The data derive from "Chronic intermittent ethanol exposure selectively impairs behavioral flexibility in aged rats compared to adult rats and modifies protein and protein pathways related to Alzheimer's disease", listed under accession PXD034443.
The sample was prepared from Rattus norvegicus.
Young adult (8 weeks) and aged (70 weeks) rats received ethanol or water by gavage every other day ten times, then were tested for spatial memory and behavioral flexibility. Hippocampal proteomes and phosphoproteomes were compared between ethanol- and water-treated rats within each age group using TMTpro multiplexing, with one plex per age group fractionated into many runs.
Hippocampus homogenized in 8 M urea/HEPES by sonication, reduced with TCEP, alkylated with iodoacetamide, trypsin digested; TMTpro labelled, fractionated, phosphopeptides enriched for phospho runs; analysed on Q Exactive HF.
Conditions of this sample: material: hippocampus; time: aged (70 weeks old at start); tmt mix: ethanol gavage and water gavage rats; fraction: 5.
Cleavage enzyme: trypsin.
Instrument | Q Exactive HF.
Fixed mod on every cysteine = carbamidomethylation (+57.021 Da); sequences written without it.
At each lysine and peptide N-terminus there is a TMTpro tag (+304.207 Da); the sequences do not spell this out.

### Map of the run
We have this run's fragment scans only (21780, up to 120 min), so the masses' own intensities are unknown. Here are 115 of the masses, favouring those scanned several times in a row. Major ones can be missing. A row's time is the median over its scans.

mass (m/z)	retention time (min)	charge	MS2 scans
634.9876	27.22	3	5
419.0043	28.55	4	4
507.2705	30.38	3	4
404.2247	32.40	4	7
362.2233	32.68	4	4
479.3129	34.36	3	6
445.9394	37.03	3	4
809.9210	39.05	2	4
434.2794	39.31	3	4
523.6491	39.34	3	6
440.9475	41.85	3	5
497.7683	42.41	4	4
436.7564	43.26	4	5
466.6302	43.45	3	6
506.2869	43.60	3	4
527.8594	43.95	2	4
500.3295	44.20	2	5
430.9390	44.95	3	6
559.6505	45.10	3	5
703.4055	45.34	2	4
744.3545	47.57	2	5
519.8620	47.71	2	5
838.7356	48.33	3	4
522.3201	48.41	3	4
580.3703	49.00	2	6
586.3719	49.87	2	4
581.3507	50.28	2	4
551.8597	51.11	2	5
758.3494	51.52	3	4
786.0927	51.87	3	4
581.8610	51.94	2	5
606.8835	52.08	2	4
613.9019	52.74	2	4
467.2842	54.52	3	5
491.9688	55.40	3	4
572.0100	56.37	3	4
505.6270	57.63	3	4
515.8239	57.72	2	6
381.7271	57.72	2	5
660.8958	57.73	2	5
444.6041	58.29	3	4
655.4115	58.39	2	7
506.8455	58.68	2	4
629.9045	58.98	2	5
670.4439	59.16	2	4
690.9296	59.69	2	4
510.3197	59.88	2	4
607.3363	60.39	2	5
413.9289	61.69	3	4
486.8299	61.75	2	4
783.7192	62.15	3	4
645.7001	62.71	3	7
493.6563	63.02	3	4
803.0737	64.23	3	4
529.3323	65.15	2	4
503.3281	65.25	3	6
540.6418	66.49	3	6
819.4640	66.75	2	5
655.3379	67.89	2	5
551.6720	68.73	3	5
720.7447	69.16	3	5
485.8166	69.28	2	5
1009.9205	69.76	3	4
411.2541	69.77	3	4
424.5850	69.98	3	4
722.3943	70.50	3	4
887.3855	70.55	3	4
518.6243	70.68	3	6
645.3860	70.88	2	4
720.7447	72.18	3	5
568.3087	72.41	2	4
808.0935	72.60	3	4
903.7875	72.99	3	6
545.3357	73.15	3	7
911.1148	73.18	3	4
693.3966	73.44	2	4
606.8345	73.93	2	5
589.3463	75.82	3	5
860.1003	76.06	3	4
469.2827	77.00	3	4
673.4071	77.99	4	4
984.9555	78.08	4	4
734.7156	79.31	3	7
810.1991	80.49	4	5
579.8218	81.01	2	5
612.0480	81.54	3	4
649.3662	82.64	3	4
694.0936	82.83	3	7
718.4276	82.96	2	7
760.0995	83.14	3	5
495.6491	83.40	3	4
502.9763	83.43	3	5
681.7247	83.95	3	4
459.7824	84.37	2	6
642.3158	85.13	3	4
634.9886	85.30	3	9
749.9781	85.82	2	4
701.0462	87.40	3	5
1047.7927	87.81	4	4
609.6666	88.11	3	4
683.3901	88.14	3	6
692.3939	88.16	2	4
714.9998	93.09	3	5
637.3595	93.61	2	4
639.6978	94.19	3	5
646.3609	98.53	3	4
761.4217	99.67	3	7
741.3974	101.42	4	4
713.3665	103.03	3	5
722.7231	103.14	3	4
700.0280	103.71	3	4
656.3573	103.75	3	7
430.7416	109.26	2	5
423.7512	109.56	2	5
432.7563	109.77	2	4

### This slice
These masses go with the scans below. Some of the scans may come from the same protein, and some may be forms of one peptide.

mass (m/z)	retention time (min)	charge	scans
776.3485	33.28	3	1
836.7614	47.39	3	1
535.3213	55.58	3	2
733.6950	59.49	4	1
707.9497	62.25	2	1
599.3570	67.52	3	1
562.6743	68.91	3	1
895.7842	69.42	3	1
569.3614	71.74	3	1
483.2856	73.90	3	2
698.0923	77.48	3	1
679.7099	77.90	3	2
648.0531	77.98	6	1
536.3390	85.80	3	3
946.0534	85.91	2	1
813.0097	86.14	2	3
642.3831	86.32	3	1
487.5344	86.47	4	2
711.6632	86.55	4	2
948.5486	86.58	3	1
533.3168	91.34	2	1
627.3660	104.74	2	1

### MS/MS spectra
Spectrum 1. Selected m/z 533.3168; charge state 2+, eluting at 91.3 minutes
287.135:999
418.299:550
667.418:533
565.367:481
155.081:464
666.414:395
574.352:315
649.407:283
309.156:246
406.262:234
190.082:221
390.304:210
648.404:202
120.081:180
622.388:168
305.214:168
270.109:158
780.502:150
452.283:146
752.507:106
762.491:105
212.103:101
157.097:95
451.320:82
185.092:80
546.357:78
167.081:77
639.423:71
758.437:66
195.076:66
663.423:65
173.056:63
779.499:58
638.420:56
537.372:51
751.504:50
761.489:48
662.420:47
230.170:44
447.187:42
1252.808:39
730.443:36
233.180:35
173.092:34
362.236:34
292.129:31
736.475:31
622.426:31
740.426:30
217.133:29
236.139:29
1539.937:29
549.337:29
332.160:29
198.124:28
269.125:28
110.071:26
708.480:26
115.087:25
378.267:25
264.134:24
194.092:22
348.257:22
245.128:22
Fragment ions: 190.082 is y2 +GN, 287.135 is y3 +P, 418.299 is b1 +I, 565.367 is b2 +F, 666.414 is b3 +T, 779.499 is b4 +L, 173.056 is y2-NH3, 269.125 is y3-H2O, 270.109 is y3-NH3, 648.404 is b3-H2O, 761.489 is b4-H2O, 390.304 is a1, 537.372 is a2, 638.420 is a3, 751.504 is a4, 155.081 is int(PG), 120.081 is immonium F, 305.214 is intact tag
Candidate peptides:
#1 IFTLPGN (95%)
From: Persulfide dioxygenase ETHE1, mitochondrial (Ethe1, A6J903)

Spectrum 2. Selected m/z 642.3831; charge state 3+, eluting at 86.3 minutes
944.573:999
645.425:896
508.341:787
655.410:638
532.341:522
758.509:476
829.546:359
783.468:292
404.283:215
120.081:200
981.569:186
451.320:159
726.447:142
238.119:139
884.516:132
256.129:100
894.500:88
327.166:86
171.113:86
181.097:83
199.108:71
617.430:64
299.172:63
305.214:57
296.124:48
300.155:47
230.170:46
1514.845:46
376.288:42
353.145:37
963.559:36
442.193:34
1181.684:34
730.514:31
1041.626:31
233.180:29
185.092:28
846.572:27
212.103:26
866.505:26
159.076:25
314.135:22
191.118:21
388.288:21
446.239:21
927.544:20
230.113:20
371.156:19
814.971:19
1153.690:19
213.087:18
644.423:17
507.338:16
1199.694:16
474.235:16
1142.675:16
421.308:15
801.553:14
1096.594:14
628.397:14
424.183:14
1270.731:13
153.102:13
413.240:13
Fragment ions: 451.320 is y1 +K, 508.341 is y2 +G, 655.410 is y3 +F, 726.447 is y4 +A, 783.468 is y5 +G, 884.516 is y6 +T, 981.569 is y7 +P, 1096.594 is y8 +D, 404.283 is b1 +V, 532.341 is b2 +Q, 645.425 is b3 +L, 758.509 is b4 +L, 829.546 is b5 +A, 944.573 is b6 +D, 1041.626 is b7 +P, 1142.675 is b8 +T, 1199.694 is b9 +G, 1270.731 is b10 +A, 866.505 is y6-H2O, 963.559 is y7-H2O, 628.397 is b3-NH3, 927.544 is b6-NH3, 1181.684 is b9-H2O, 376.288 is a1, 617.430 is a3, 730.514 is a4, 801.553 is a5, 159.076 is int(TG), 171.113 is int(PT-CO), 181.097 is int(PT-H2O), 185.092 is int(DP-CO), 199.108 is int(PT), 212.103 is int(TGA-H2O), 213.087 is int(DP), 230.113 is int(TGA), 238.119 is int(PTG-H2O), 256.129 is int(PTG), 296.124 is int(DPT-H2O), 300.155 is int(LAD), 314.135 is int(DPT), 327.166 is int(PTGA), 371.156 is int(DPTG), 413.240 is int(LLAD), 474.235 is int(PTGAF), 120.081 is immonium F, 305.214 is intact tag
Candidate peptides:
#1 VQLLADPTGAFGK (99%)
From: Peroxiredoxin-5, mitochondrial (Prdx5, Q9R063)

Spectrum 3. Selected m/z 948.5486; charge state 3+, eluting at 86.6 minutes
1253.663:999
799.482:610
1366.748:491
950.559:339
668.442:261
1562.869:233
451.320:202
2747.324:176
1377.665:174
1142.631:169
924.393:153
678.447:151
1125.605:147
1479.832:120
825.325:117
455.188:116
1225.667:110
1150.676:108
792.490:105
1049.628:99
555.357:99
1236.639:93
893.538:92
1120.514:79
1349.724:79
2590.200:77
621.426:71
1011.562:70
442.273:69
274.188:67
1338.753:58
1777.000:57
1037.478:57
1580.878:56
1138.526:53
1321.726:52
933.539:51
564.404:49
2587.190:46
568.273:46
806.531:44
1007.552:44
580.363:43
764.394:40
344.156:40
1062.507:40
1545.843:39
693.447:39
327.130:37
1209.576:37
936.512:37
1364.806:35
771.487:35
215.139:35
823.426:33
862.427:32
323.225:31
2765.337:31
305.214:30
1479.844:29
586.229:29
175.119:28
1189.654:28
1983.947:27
Fragment ions: 451.320 is y1 +K, 564.404 is y2 +L, 621.426 is y3 +G, 678.447 is y4 +G, 792.490 is y5 +N, 893.538 is y6 +T, 950.559 is y7 +G, 1049.628 is y8 +V, 1150.676 is y9 +T, 1364.806 is y11 +TL, 442.273 is b1 +H, 555.357 is b2 +L, 668.442 is b3 +L, 799.482 is b4 +M, 1011.562 is b6 +PD, 1125.605 is b7 +N, 1253.663 is b8 +Q, 1366.748 is b9 +I, 1479.832 is b10 +I, 1580.878 is b11 +T, 933.539 is y7-NH3, 1236.639 is b8-NH3, 1349.724 is b9-NH3, 1562.869 is b11-H2O, 1777.000 is b13-H2O, 771.487 is a4, 1225.667 is a8, 1338.753 is a9, 215.139 is int(IT), 327.130 is int(PDN), 455.188 is int(PDNQ), 568.273 is int(PDNQI), 305.214 is intact tag
Candidate peptides:
#1 HLLMPDNQIITLTVGTNGGLK (99%)
From: Teneurin-2 (Tenm2, Q9R1K2)

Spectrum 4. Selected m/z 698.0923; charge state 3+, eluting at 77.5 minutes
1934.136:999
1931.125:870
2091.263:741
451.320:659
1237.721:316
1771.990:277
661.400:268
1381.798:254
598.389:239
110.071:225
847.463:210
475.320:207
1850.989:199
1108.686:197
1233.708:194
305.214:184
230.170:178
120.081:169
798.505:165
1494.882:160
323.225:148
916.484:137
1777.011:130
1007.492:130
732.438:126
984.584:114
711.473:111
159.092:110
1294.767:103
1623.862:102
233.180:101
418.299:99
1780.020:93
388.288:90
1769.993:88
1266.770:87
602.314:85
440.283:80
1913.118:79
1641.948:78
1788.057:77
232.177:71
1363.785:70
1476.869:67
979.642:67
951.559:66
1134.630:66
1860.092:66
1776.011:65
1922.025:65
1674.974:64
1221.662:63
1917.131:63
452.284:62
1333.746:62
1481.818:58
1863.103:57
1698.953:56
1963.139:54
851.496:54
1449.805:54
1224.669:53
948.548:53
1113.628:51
Fragment ions: 451.320 is y1 +K, 598.389 is y2 +F, 711.473 is y3 +L, 798.505 is y4 +S, 984.584 is y5 +W, 1113.628 is y6 +E, 1674.974 is y8 +KE, 418.299 is b1 +L, 979.642 is b3 +KE, 1108.686 is b4 +E, 1294.767 is b5 +W, 1381.798 is b6 +S, 1494.882 is b7 +L, 1641.948 is b8 +F, 1224.669 is y7-H2O, 1363.785 is b6-H2O, 1476.869 is b7-H2O, 1266.770 is a5, 120.081 is immonium F, 159.092 is immonium W, 305.214 is intact tag
Candidate peptides:
#1 LKEEWSLFK (99%)
From: Afadin- and alpha-actinin-binding protein (Ssx2ip, Q8CGZ2)

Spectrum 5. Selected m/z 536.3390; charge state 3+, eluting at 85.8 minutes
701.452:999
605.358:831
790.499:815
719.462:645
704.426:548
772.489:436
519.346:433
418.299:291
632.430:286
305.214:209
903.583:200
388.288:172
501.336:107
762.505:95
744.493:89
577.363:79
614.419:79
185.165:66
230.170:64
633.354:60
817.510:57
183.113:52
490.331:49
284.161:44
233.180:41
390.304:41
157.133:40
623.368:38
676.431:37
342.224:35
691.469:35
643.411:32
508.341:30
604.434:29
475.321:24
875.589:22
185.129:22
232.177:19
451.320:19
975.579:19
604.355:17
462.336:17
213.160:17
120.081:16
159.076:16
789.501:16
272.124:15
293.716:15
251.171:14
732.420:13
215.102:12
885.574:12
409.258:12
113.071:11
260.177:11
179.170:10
Fragment ions: 451.320 is y1 +K, 508.341 is y2 +G, 605.358 is y3 +D(-h2o), 704.426 is y4 +V, 817.510 is y5 +L, 409.258 is y5++, 975.579 is y7 +SA, 418.299 is b1 +L, 519.346 is b2 +T, 632.430 is b3 +L, 719.462 is b4 +S, 790.499 is b5 +A, 903.583 is b6 +L, 490.331 is y2-H2O, 501.336 is b2-H2O, 614.419 is b3-H2O, 701.452 is b4-H2O, 772.489 is b5-H2O, 885.574 is b6-H2O, 390.304 is a1, 604.434 is a3, 691.469 is a4, 762.505 is a5, 875.589 is a6, 157.133 is int(AL-CO), 159.076 is int(SA), 185.129 is int(AL), 185.165 is int(LV-CO), 213.160 is int(LV), 305.214 is intact tag
Candidate peptides:
#1 LTLSALVD(-h2o)GK (90%)
From: Non-selective voltage-gated ion channel VDAC2 (Vdac2, P81155) (or a close relative)

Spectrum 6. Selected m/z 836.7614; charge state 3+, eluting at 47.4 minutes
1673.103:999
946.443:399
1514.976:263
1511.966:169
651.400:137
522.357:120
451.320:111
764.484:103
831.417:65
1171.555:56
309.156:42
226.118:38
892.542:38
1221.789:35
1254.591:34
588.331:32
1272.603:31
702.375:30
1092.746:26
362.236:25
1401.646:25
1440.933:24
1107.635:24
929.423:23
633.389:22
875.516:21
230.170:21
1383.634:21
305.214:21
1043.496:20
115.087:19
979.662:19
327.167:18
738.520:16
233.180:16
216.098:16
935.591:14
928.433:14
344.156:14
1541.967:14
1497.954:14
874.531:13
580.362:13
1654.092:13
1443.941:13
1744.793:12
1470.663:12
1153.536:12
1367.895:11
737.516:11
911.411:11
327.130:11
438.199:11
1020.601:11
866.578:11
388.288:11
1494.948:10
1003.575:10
Fragment ions: 451.320 is y1 +K, 522.357 is y2 +A, 651.400 is y3 +E, 764.484 is y4 +L, 892.542 is y5 +Q, 1020.601 is y6 +Q, 1107.635 is y7 +S, 362.236 is b1 +G, 588.331 is b3 +PE, 702.375 is b4 +N, 831.417 is b5 +E, 946.443 is b6 +D, 1043.496 is b7 +P, 1171.555 is b8 +Q, 1272.603 is b9 +T, 1401.646 is b10 +E, 1744.793 is b13 +SQQ, 633.389 is y3-H2O, 874.531 is y5-H2O, 875.516 is y5-NH3, 1003.575 is y6-NH3, 928.433 is b6-H2O, 929.423 is b6-NH3, 1153.536 is b8-H2O, 1254.591 is b9-H2O, 1383.634 is b10-H2O, 1470.663 is b11-H2O, 216.098 is int(SQ), 226.118 is int(PQ), 309.156 is int(PQT-H2O), 327.167 is int(PQT), 344.156 is int(SQQ), 305.214 is intact tag
Candidate peptides:
#1 GPENEDPQTESQQLEAK (99%)
From: BAG family molecular chaperone regulator 3 (Bag3, A6IA08)

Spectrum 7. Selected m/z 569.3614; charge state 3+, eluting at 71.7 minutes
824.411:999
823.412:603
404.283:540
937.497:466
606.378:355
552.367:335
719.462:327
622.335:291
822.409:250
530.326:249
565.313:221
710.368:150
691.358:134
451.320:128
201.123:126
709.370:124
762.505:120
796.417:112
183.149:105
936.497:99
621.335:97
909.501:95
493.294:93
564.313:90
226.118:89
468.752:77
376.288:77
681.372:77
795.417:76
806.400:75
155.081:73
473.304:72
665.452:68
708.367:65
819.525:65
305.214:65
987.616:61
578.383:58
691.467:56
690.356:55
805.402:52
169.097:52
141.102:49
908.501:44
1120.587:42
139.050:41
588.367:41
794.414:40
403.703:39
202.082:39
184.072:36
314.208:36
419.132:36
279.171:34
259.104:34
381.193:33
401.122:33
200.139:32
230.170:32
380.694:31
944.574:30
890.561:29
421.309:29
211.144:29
Fragment ions: 451.320 is y1 +K, 552.367 is y2 +T, 665.452 is y3 +I, 762.505 is y4 +P, 819.525 is y5 +G, 890.561 is y6 +A, 987.616 is y7 +P, 493.294 is b2 +ST, 606.378 is b3 +L, 719.462 is b4 +I, 944.574 is b7 +PAG, 588.367 is b3-H2O, 578.383 is a3, 691.467 is a4, 226.118 is int(PAG), 305.214 is intact tag
Candidate peptides:
#1 STLIPAGPITK (99%)
From: Family with sequence similarity 117, member B (Fam117b, F1M8D5)

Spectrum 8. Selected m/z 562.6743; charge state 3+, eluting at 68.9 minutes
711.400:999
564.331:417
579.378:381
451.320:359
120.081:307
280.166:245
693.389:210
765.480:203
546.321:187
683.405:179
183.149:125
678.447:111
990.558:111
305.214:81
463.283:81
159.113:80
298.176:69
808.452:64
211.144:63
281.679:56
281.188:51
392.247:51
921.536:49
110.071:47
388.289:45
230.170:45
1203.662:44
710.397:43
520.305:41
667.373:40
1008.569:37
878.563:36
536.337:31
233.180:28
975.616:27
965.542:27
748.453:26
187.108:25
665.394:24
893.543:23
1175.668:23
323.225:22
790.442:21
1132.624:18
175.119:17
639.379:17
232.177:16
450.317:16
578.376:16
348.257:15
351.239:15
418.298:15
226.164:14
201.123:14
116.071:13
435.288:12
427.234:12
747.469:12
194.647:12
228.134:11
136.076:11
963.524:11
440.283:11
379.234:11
Fragment ions: 451.320 is y1 +K, 226.164 is y1++, 579.378 is y2 +Q, 678.447 is y3 +V, 765.480 is y4 +S, 878.563 is y5 +L, 975.616 is y6 +P, 392.247 is b1 +S, 463.283 is b2 +A, 564.331 is b3 +T, 711.400 is b4 +F, 808.452 is b5 +P, 921.536 is b6 +L, 1008.569 is b7 +S, 281.679 is y2-NH3++, 747.469 is y4-H2O, 748.453 is y4-NH3, 639.379 is y9-NH3++, 546.321 is b3-H2O, 693.389 is b4-H2O, 790.442 is b5-H2O, 990.558 is b7-H2O, 435.288 is a2, 536.337 is a3, 683.405 is a4, 893.543 is a6, 159.113 is int(SV-CO), 183.149 is int(PL-CO), 187.108 is int(SV), 201.123 is int(LS), 211.144 is int(PL), 228.134 is int(VQ), 280.166 is int(PLS-H2O), 298.176 is int(PLS), 120.081 is immonium F, 305.214 is intact tag
Candidate peptides:
#1 SATFPLSVQK (99%)
From: Probable ATP-dependent RNA helicase DDX6 (Ddx6, D3ZD73)

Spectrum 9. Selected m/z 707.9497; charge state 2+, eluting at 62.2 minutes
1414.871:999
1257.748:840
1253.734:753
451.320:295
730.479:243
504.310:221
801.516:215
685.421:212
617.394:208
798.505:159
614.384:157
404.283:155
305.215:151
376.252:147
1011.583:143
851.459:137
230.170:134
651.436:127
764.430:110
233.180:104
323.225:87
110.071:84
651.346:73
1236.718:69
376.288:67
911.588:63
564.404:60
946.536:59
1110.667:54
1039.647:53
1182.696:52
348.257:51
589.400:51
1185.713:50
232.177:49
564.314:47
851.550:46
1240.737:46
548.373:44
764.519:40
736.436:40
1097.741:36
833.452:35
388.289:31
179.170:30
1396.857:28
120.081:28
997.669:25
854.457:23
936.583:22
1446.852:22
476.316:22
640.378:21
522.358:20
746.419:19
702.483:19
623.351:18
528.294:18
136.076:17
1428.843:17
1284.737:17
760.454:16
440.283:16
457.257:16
Fragment ions: 451.320 is y1 +K, 614.384 is y2 +Y, 685.421 is y3 +A, 798.505 is y4 +L, 911.588 is y5 +I, 1039.647 is y6 +Q, 376.252 is b1 +A, 504.310 is b2 +Q, 617.394 is b3 +I, 730.479 is b4 +L, 801.516 is b5 +A, 348.257 is a1, 476.316 is a2, 589.400 is a3, 702.483 is a4, 136.076 is immonium Y, 305.215 is intact tag
Candidate peptides:
#1 AQILAYK (99%)
From: SWI/SNF-related matrix-associated actin-dependent regulator of chromatin a2 (Smarca2, Q6DUH4)
Probable second peptide in the scan: VCSLSLK [z=2] - 564.314 is b2, 564.404 is y2, 651.346 is b3, 651.436 is y3, 764.430 is b4, 764.519 is y4, 851.459 is b5, 851.550 is y5, 1011.583 is y6

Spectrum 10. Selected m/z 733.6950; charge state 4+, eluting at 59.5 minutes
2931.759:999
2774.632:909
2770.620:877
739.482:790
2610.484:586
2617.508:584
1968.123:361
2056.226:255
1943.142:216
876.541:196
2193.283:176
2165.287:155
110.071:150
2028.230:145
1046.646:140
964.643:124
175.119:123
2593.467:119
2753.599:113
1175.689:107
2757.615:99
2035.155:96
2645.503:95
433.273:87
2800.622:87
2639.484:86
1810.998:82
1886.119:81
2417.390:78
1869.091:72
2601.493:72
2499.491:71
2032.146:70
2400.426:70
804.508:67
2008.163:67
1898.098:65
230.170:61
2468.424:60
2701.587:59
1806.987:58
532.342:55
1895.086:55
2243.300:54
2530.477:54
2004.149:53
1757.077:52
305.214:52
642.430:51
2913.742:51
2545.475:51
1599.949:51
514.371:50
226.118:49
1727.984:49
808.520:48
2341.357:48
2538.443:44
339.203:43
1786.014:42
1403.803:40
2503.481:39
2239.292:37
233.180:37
Fragment ions: -
Candidate peptides: no peptide assigned

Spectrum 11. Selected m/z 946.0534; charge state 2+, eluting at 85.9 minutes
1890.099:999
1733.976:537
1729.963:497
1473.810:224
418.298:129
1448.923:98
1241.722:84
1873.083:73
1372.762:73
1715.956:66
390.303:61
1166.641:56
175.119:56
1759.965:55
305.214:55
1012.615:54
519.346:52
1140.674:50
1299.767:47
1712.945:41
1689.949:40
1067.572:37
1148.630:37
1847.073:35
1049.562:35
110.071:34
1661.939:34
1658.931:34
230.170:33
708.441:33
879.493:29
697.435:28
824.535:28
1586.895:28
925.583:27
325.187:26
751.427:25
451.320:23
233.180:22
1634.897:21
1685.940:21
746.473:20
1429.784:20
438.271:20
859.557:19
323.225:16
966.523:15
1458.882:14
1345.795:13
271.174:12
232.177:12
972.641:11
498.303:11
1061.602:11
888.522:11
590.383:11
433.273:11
Fragment ions: 175.119 is y1 +R, 824.535 is y7, 925.583 is y8 +T, 1012.615 is y9 +S, 1140.674 is y10 +Q, 1241.722 is y11 +T, 1372.762 is y12 +M, 1473.810 is y13 +T, 418.298 is b1 +I, 519.346 is b2 +T, 751.427 is b4 +MT, 879.493 is b5 +Q, 966.523 is b6 +S, 1067.572 is b7 +T, 1166.641 is b8 +V, 271.174 is y2-NH3, 498.303 is y4-NH3, 708.441 is y6-NH3, 1049.562 is b7-H2O, 1148.630 is b8-H2O, 390.303 is a1, 325.187 is int(PLN), 438.271 is int(PLNL), 305.214 is intact tag
Candidate peptides:
#1 ITMTQSTVPLNLIR (99%)
From: Teneurin-2 (Tenm2, Q9R1K2)

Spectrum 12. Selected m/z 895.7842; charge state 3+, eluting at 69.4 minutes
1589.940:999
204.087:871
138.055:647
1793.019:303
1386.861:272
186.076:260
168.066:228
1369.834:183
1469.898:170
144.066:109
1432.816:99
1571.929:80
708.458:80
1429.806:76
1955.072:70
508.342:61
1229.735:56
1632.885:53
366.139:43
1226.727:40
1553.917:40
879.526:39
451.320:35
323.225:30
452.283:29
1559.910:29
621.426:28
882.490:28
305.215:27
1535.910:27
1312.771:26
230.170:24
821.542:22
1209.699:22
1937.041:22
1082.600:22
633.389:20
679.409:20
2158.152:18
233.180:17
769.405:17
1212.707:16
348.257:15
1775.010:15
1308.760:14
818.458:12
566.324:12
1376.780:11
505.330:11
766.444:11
Fragment ions: 451.320 is y1 +K, 508.342 is y2 +G, 621.426 is y3 +L, 708.458 is y4 +S, 821.542 is y5 +I, 452.283 is b1 +F, 566.324 is b2 +N, 679.409 is b3 +I, 766.444 is b4 +S, 879.526 is b5 +L, 138.055 is HexNAc fragment, 144.066 is HexNAc fragment, 168.066 is HexNAc-2H2O, 186.076 is HexNAc-H2O, 204.087 is HexNAc, 366.139 is HexHexNAc, 1386.861 is Y0, 1589.940 is Y1, 1793.019 is Y2, 1955.072 is Y3, 305.215 is intact tag
Candidate peptides:
#1 FN(HexNAc4Hex3)ISLGK (90%)
From: Teneurin-2 (Tenm2, Q9R1K2)

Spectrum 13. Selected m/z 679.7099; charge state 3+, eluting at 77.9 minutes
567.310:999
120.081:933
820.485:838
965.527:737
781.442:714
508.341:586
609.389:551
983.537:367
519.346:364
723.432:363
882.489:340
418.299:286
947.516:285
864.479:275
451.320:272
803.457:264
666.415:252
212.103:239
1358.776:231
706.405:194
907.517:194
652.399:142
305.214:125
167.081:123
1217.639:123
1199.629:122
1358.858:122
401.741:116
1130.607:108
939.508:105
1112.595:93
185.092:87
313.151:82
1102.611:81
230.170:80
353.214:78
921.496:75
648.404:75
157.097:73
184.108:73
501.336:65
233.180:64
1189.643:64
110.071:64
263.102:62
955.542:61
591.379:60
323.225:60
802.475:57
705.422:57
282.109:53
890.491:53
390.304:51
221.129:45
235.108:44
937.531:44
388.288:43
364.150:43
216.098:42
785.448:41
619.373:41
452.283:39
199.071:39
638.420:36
Fragment ions: 451.320 is y1 +K, 508.341 is y2 +G, 609.389 is y3 +T, 723.432 is y4 +N, 820.485 is y5 +P, 907.517 is y6 +S, 418.299 is b1 +L, 519.346 is b2 +T, 666.415 is b3 +F, 781.442 is b4 +D, 882.489 is b5 +T, 983.537 is b6 +T, 1130.607 is b7 +F, 1217.639 is b8 +S, 591.379 is y3-H2O, 705.422 is y4-H2O, 706.405 is y4-NH3, 353.214 is y4-H2O++, 802.475 is y5-H2O, 803.457 is y5-NH3, 401.741 is y5-H2O++, 890.491 is y6-NH3, 501.336 is b2-H2O, 648.404 is b3-H2O, 864.479 is b5-H2O, 965.527 is b6-H2O, 1112.595 is b7-H2O, 1199.629 is b8-H2O, 390.304 is a1, 638.420 is a3, 955.542 is a6, 1102.611 is a7, 1189.643 is a8, 157.097 is int(SP-CO), 167.081 is int(SP-H2O), 184.108 is int(PN-CO), 185.092 is int(SP), 212.103 is int(PN), 216.098 is int(NT), 235.108 is int(FS), 263.102 is int(FD), 313.151 is int(PNT), 364.150 is int(TFD), 120.081 is immonium F, 305.214 is intact tag
Candidate peptides:
#1 LTFDTTFSPNTGK (99%)
From: Non-selective voltage-gated ion channel VDAC2 (Vdac2, P81155)

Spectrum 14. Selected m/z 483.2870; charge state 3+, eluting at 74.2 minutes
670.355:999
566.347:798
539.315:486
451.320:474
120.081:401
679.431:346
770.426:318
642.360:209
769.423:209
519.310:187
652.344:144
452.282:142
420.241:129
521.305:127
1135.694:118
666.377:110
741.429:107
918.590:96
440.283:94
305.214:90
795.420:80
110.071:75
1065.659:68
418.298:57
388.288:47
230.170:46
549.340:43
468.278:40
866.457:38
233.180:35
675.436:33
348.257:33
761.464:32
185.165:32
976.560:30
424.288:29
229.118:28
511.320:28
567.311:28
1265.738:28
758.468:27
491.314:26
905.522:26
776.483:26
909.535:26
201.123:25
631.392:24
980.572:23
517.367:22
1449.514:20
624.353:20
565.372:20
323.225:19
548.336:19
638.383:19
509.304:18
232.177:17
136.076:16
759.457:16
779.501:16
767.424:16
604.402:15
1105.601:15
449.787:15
Fragment ions: 451.320 is y1 +K, 566.347 is y2 +D, 679.431 is y3 +I, 909.535 is y5 +MV, 452.282 is b1 +F, 539.315 is b2 +S, 670.355 is b3 +M, 769.423 is b4 +V, 548.336 is y2-H2O, 521.305 is b2-H2O, 652.344 is b3-H2O, 424.288 is a1, 511.320 is a2, 642.360 is a3, 741.429 is a4, 201.123 is int(ID-CO), 229.118 is int(ID), 120.081 is immonium F, 305.214 is intact tag
Candidate peptides:
#1 FSMVIDK (99%)
From: Peroxiredoxin-5, mitochondrial (Prdx5, Q9R063)

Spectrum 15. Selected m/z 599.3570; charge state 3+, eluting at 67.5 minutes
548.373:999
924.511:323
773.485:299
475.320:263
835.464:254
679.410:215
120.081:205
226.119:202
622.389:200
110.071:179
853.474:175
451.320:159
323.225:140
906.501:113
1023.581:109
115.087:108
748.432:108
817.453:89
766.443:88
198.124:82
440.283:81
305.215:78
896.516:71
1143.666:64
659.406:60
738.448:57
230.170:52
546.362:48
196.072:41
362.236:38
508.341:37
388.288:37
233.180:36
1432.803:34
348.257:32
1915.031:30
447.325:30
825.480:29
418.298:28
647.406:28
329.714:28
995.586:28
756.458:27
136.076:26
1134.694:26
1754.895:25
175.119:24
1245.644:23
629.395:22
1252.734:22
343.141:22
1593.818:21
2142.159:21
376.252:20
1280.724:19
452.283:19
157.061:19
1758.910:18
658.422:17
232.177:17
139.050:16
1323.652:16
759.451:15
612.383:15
Fragment ions: 451.320 is y1 +K, 548.373 is y2 +P, 773.485 is y4 +PQ, 362.236 is b1 +G, 475.320 is b2 +I, 622.389 is b3 +F, 679.410 is b4 +G, 766.443 is b5 +S, 853.474 is b6 +S, 924.511 is b7 +A, 1023.581 is b8 +V, 658.422 is y3-H2O, 659.406 is y3-NH3, 756.458 is y4-NH3, 748.432 is b5-H2O, 835.464 is b6-H2O, 906.501 is b7-H2O, 447.325 is a2, 738.448 is a5, 825.480 is a6, 896.516 is a7, 995.586 is a8, 198.124 is int(PQ-CO), 226.119 is int(PQ), 120.081 is immonium F, 305.215 is intact tag
Candidate peptides:
#1 GIFGSSAVPQPK (99%)
From: Lysine-specific histone demethylase (Kdm1a, A0ABK0LI04)

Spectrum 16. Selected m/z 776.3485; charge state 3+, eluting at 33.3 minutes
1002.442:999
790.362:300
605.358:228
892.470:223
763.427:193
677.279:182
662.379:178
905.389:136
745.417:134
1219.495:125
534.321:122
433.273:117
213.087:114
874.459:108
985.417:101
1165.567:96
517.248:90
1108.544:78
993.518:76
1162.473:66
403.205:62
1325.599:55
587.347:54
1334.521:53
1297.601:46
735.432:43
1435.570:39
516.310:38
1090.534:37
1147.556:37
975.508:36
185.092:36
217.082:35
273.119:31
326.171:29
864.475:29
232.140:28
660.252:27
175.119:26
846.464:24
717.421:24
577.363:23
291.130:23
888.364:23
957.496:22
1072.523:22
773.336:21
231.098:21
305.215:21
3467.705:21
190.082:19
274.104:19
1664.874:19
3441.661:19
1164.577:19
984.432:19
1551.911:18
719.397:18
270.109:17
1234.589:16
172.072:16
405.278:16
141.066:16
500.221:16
Fragment ions: 175.119 is y1 +R, 232.140 is y2 +G, 403.205 is y4 +GN, 517.248 is y5 +N, 677.279 is y6 +C, 790.362 is y7 +L, 905.389 is y8 +D, 1002.442 is y9 +P, 1162.473 is y10 +C, 1219.495 is y11 +G, 1334.521 is y12 +D, 1435.570 is y13 +T, 433.273 is b1 +Q, 534.321 is b2 +T, 605.358 is b3 +A, 662.379 is b4 +G, 763.427 is b5 +T, 892.470 is b6 +E, 993.518 is b7 +T, 1108.544 is b8 +D, 1165.567 is b9 +G, 1325.599 is b10 +C, 500.221 is y5-NH3, 660.252 is y6-NH3, 773.336 is y7-NH3, 888.364 is y8-NH3, 984.432 is y9-H2O, 985.417 is y9-NH3, 516.310 is b2-H2O, 587.347 is b3-H2O, 745.417 is b5-H2O, 874.459 is b6-H2O, 975.508 is b7-H2O, 1090.534 is b8-H2O, 1147.556 is b9-H2O, 405.278 is a1, 577.363 is a3, 735.432 is a5, 864.475 is a6, 1297.601 is a10, 172.072 is int(NG), 185.092 is int(PD-CO), 213.087 is int(PD), 217.082 is int(TD), 231.098 is int(TE), 274.104 is int(TDG), 326.171 is int(PDL), 305.215 is intact tag
Candidate peptides:
#1 QTAGTETDGCPDLCNGNGR (99%)
From: Teneurin-2 (Tenm2, Q9R1K2)

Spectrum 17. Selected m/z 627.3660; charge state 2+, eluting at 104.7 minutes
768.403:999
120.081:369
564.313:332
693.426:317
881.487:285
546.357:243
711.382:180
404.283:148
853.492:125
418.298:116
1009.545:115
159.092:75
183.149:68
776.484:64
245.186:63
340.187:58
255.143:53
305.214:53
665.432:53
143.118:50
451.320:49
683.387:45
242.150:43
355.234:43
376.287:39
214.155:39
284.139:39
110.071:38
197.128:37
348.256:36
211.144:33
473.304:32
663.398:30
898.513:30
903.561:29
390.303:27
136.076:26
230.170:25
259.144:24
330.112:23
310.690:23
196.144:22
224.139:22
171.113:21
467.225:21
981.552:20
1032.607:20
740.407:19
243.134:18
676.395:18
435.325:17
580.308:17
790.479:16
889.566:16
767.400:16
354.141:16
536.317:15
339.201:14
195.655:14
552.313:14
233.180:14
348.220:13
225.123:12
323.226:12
Fragment ions: 245.186 is y2 +LL, 404.283 is b1 +V, 564.313 is b2 +C, 711.382 is b3 +F, 768.403 is b4 +G, 881.487 is b5 +I, 1009.545 is b6 +Q, 355.234 is y3-H2O, 376.287 is a1, 536.317 is a2, 683.387 is a3, 740.407 is a4, 853.492 is a5, 981.552 is a6, 143.118 is int(GI-CO), 171.113 is int(GI), 214.155 is int(IQ-CO), 242.150 is int(IQ), 120.081 is immonium F, 305.214 is intact tag
Candidate peptides:
#1 VCFGIQLL (98%)
From: Monoglyceride lipase (Mgll, Q8R431)

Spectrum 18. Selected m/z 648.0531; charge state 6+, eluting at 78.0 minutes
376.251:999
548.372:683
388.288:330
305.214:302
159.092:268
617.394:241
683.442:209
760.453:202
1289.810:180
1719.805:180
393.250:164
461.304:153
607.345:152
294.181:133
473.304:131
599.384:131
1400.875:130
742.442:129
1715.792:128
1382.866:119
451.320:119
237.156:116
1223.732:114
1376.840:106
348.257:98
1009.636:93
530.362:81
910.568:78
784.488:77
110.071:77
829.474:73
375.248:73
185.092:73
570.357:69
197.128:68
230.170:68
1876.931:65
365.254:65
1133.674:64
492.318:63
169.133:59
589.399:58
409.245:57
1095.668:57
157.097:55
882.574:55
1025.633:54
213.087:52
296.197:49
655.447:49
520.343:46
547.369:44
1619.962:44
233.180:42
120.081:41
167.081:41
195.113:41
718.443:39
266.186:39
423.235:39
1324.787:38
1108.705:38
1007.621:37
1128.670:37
Fragment ions: 451.320 is y1 +K, 548.372 is y2 +P, 760.453 is y4 +PD, 1289.810 is y6 +PK, 1376.840 is y7 +S, 1619.962 is y10 +SGV, 376.251 is b1 +A, 473.304 is b2 +P, 570.357 is b3 +P, 683.442 is b4 +L, 784.488 is b5 +T, 1400.875 is b8 +PSK, 530.362 is y2-H2O, 742.442 is y4-H2O, 1382.866 is b8-H2O, 348.257 is a1, 655.447 is a4, 157.097 is int(GV), 167.081 is int(PS-H2O), 169.133 is int(PV-CO), 185.092 is int(PS), 195.113 is int(PP), 197.128 is int(PV), 213.087 is int(PD), 294.181 is int(PPV), 296.197 is int(PVV), 393.250 is int(PPVV), 409.245 is int(PPLT), 492.318 is int(PPVVV), 520.343 is int(SK), 599.384 is int(PSK-H2O), 607.345 is int(PPVVVD), 617.394 is int(PSK), 718.443 is int(TPSK), 910.568 is int(PSKPPV), 159.092 is immonium W, 305.214 is intact tag
Candidate peptides:
#1 APPLTPSKPPVVVDWASGVSPKPDPK (90%)
From: RAS guanyl-releasing protein 1 (Rasgrp1, Q9R1K8)

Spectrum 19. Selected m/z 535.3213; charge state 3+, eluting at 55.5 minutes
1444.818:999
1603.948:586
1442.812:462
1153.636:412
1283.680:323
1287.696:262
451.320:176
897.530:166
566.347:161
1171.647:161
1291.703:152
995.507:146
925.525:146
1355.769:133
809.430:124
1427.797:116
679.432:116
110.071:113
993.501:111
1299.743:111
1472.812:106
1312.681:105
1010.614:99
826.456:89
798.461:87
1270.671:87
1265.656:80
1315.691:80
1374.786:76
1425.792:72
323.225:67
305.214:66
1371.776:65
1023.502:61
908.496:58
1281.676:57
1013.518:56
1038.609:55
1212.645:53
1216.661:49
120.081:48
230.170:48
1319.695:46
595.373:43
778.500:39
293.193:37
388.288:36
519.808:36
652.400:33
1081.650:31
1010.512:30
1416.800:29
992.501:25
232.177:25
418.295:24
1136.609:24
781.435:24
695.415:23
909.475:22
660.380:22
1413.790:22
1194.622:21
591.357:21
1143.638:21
Against scan 14, the neutral mass is about 156.10 Da heavier. The peaks in common include scan 14's y1, y2 and y3. Shifted by that mass: that scan's b2 to 695.415 (b3 here), b3 to 826.456 (b4 here), b4 to 925.525 (b5 here).
Fragment ions: 451.320 is y1 +K, 566.347 is y2 +D, 679.432 is y3 +I, 778.500 is y4 +V, 1143.638 is y7 +FSM, 695.415 is b3 +RFS, 826.456 is b4 +M, 925.525 is b5 +V, 1038.609 is b6 +I, 519.808 is b6++, 1153.636 is b7 +D, 591.357 is b2-NH3, 809.430 is b4-NH3, 908.496 is b5-NH3, 1136.609 is b7-NH3, 798.461 is a4, 897.530 is a5, 1010.614 is a6, 1603.948 is precursor, 120.081 is immonium F, 305.214 is intact tag
Candidate peptides:
#1 RFSMVIDK (99%)
From: Peroxiredoxin-5, mitochondrial (Prdx5, Q9R063)

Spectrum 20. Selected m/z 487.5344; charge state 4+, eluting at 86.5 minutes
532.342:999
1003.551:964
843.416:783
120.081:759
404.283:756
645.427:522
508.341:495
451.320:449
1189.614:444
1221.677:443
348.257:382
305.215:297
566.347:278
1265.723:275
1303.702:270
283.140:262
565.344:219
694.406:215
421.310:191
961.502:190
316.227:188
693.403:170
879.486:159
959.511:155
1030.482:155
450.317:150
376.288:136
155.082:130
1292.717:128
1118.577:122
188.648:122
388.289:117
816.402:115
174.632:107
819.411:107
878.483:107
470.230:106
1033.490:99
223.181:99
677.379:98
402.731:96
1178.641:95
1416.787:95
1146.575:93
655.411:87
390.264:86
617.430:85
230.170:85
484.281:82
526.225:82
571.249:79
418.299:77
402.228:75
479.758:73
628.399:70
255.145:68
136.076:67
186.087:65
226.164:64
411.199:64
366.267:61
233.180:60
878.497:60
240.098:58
Relative to scan 2, the neutral mass is about 21.98 Da heavier. The peaks in common include that scan's b1, b2, b3, y1, y2 and y3. Moved by the same mass: scan 2's b9 to 1221.677, b10 to 1292.717, y8 to 1118.577.
Fragment ions: 451.320 is y1 +K, 226.164 is y1++, 508.341 is y2 +G, 655.411 is y3 +F, 1118.577 is y8, 1189.614 is y9 +A, 404.283 is b1 +V, 532.342 is b2 +Q, 645.427 is b3 +L, 1221.677 is b9, 1292.717 is b10 +A, 628.399 is b3-NH3, 376.288 is a1, 617.430 is a3, 120.081 is immonium F, 305.215 is intact tag
Candidate peptides:
#1 VQLLADPTGAFGK plus a sodium ion in place of a proton (+21.982 Da), site not determined (90%)
From: Peroxiredoxin-5, mitochondrial (Prdx5, Q9R063)

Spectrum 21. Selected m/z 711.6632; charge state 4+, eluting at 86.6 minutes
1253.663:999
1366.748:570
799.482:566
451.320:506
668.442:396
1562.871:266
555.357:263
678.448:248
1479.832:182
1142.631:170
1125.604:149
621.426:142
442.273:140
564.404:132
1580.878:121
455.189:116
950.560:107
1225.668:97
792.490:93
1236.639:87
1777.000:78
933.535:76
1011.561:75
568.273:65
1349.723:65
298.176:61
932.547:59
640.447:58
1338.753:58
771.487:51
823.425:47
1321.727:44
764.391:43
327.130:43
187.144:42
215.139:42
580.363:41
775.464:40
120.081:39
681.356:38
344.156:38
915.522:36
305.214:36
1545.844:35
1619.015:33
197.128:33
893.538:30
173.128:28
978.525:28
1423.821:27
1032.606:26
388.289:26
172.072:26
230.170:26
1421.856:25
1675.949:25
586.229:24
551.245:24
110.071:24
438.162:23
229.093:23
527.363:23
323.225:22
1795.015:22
The same neutral mass as scan 3, in a different charge state and at about the same time. Recurring here: that scan's b11, y1, y2, y3, y4, y5, y6 and y7.
Fragment ions: 451.320 is y1 +K, 564.404 is y2 +L, 621.426 is y3 +G, 678.448 is y4 +G, 792.490 is y5 +N, 893.538 is y6 +T, 950.560 is y7 +G, 442.273 is b1 +H, 555.357 is b2 +L, 668.442 is b3 +L, 799.482 is b4 +M, 1011.561 is b6 +PD, 1125.604 is b7 +N, 1253.663 is b8 +Q, 1366.748 is b9 +I, 1479.832 is b10 +I, 1580.878 is b11 +T, 1795.015 is b13 +LT, 775.464 is y5-NH3, 932.547 is y7-H2O, 933.535 is y7-NH3, 1032.606 is y8-NH3, 1236.639 is b8-NH3, 1349.723 is b9-NH3, 1562.871 is b11-H2O, 1675.949 is b12-H2O, 1777.000 is b13-H2O, 527.363 is a2, 640.447 is a3, 771.487 is a4, 1225.668 is a8, 1338.753 is a9, 172.072 is int(NG), 187.144 is int(IT-CO), 197.128 is int(IT-H2O), 215.139 is int(IT), 229.093 is int(NGG), 327.130 is int(PDN), 455.189 is int(PDNQ), 568.273 is int(PDNQI), 681.356 is int(PDNQII), 110.071 is immonium H, 305.214 is intact tag
Candidate peptides:
#1 HLLMPDNQIITLTVGTNGGLK (99%)
From: Teneurin-2 (Tenm2, Q9R1K2)

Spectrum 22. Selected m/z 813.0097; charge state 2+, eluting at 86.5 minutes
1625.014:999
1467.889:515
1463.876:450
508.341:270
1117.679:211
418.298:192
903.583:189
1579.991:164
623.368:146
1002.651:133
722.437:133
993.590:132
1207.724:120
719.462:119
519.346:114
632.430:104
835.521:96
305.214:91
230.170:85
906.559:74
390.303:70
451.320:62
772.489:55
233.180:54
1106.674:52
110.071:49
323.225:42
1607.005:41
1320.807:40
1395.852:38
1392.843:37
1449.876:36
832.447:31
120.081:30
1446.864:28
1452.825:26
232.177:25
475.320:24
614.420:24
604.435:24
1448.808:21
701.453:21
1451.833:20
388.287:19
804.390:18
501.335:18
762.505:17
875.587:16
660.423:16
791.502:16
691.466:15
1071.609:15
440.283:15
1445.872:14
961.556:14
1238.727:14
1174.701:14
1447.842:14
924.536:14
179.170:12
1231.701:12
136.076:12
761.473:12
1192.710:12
Relative to scan 5, the neutral mass is about 18.01 Da heavier. Recurring here: scan 5's b1, b2, b3, b4, b6, y1 and y2. Moved by the same mass: that scan's y3 to 623.368, y4 to 722.437, y5 to 835.521, y7 to 993.590.
Fragment ions: 451.320 is y1 +K, 508.341 is y2 +G, 623.368 is y3 +D, 722.437 is y4 +V, 835.521 is y5 +L, 906.559 is y6 +A, 993.590 is y7 +S, 1106.674 is y8 +L, 1207.724 is y9 +T, 418.298 is b1 +L, 519.346 is b2 +T, 632.430 is b3 +L, 719.462 is b4 +S, 903.583 is b6 +AL, 1002.651 is b7 +V, 1117.679 is b8 +D, 1174.701 is b9 +G, 501.335 is b2-H2O, 614.420 is b3-H2O, 701.453 is b4-H2O, 772.489 is b5-H2O, 390.303 is a1, 604.435 is a3, 691.466 is a4, 875.587 is a6, 1625.014 is precursor, 305.214 is intact tag
Candidate peptides:
#1 LTLSALVDGK (99%)
From: Non-selective voltage-gated ion channel VDAC2 (Vdac2, P81155) (or a close relative)

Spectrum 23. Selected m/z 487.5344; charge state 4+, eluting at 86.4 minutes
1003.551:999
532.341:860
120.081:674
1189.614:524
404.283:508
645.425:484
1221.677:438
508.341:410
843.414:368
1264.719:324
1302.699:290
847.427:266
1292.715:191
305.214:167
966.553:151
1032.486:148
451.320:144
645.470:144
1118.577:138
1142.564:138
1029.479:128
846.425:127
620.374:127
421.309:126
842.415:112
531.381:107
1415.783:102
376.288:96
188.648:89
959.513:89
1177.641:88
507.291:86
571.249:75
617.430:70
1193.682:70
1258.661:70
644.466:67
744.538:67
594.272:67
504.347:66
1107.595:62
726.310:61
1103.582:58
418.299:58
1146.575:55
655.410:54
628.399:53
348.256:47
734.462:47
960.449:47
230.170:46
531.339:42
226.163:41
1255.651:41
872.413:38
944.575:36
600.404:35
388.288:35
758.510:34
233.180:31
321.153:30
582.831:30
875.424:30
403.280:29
The same precursor as scan 20 and at about the same time. Recurring here: scan 20's b9, b10, y1, y1++, y2, y3, y8 and y9.
Fragment ions: 451.320 is y1 +K, 226.163 is y1++, 508.341 is y2 +G, 655.410 is y3 +F, 1118.577 is y8, 1189.614 is y9 +A, 1302.699 is y10 +L, 1415.783 is y11 +L, 404.283 is b1 +V, 532.341 is b2 +Q, 645.425 is b3 +L, 758.510 is b4 +L, 966.553 is b6 +AD(na), 1221.677 is b9 +PTG, 1292.715 is b10 +A, 628.399 is b3-NH3, 376.288 is a1, 504.347 is a2, 617.430 is a3, 1193.682 is a9, 1264.719 is a10, 120.081 is immonium F, 305.214 is intact tag
Candidate peptides:
#1 VQLLADPTGAFGK with a sodium ion in place of a proton (+21.982 Da); the site is not settled (90%)
From: Peroxiredoxin-5, mitochondrial (Prdx5, Q9R063)

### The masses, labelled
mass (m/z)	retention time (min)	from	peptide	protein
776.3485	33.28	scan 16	QTAGTETDGCPDLCNGNGR	Tenm2
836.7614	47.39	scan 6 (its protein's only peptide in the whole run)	GPENEDPQTESQQLEAK	Bag3 (rests on one peptide)
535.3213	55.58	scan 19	RFSMVIDK	Prdx5
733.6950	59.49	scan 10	not assigned	-
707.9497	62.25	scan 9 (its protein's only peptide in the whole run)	AQILAYK	Smarca2 (rests on one peptide)
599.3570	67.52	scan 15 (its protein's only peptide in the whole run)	GIFGSSAVPQPK	Kdm1a (rests on one peptide)
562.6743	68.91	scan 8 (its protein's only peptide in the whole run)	SATFPLSVQK	Ddx6 (rests on one peptide)
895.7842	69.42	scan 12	FN(HexNAc4Hex3)ISLGK	Tenm2
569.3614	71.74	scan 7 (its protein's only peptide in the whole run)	STLIPAGPITK	Fam117b (rests on one peptide)
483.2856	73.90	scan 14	FSMVIDK	Prdx5
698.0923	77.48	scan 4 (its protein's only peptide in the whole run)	LKEEWSLFK	Ssx2ip (rests on one peptide)
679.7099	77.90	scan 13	LTFDTTFSPNTGK	Vdac2
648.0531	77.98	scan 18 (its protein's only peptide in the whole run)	APPLTPSKPPVVVDWASGVSPKPDPK	Rasgrp1 (rests on one peptide)
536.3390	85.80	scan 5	LTLSALVD(-h2o)GK	Vdac2 (or a close relative)
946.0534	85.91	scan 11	ITMTQSTVPLNLIR	Tenm2
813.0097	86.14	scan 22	LTLSALVDGK	Vdac2 (or a close relative)
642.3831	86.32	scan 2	VQLLADPTGAFGK	Prdx5
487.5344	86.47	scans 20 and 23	VQLLADPTGAFGK and a sodium ion in place of a proton (+21.982 Da), position not fixed by the fragments	Prdx5
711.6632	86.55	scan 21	HLLMPDNQIITLTVGTNGGLK	Tenm2
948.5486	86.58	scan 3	HLLMPDNQIITLTVGTNGGLK	Tenm2
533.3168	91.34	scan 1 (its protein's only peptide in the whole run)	IFTLPGN	Ethe1 (rests on one peptide)
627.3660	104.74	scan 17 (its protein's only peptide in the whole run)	VCFGIQLL	Mgll (rests on one peptide)

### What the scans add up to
- Scans 2, 14, 19, 20 and 23: 3 peptides of Peroxiredoxin-5, mitochondrial (Prdx5, Q9R063). These scans cover residues 146-158 and 179-186 of its 213 residues.
- Scans 3, 11, 12, 16 and 21: 4 peptides of Teneurin-2 (Tenm2, Q9R1K2). These scans cover residues 481-487, 801-819, 1085-1098 and 1648-1668 of its 2774 residues.
- Scans 5, 13 and 22: 2 peptides of Non-selective voltage-gated ion channel VDAC2 (Vdac2, P81155). These scans cover residues 109-121 and 269-278 of its 295 residues. 1 of the peptides could also come from a close relative.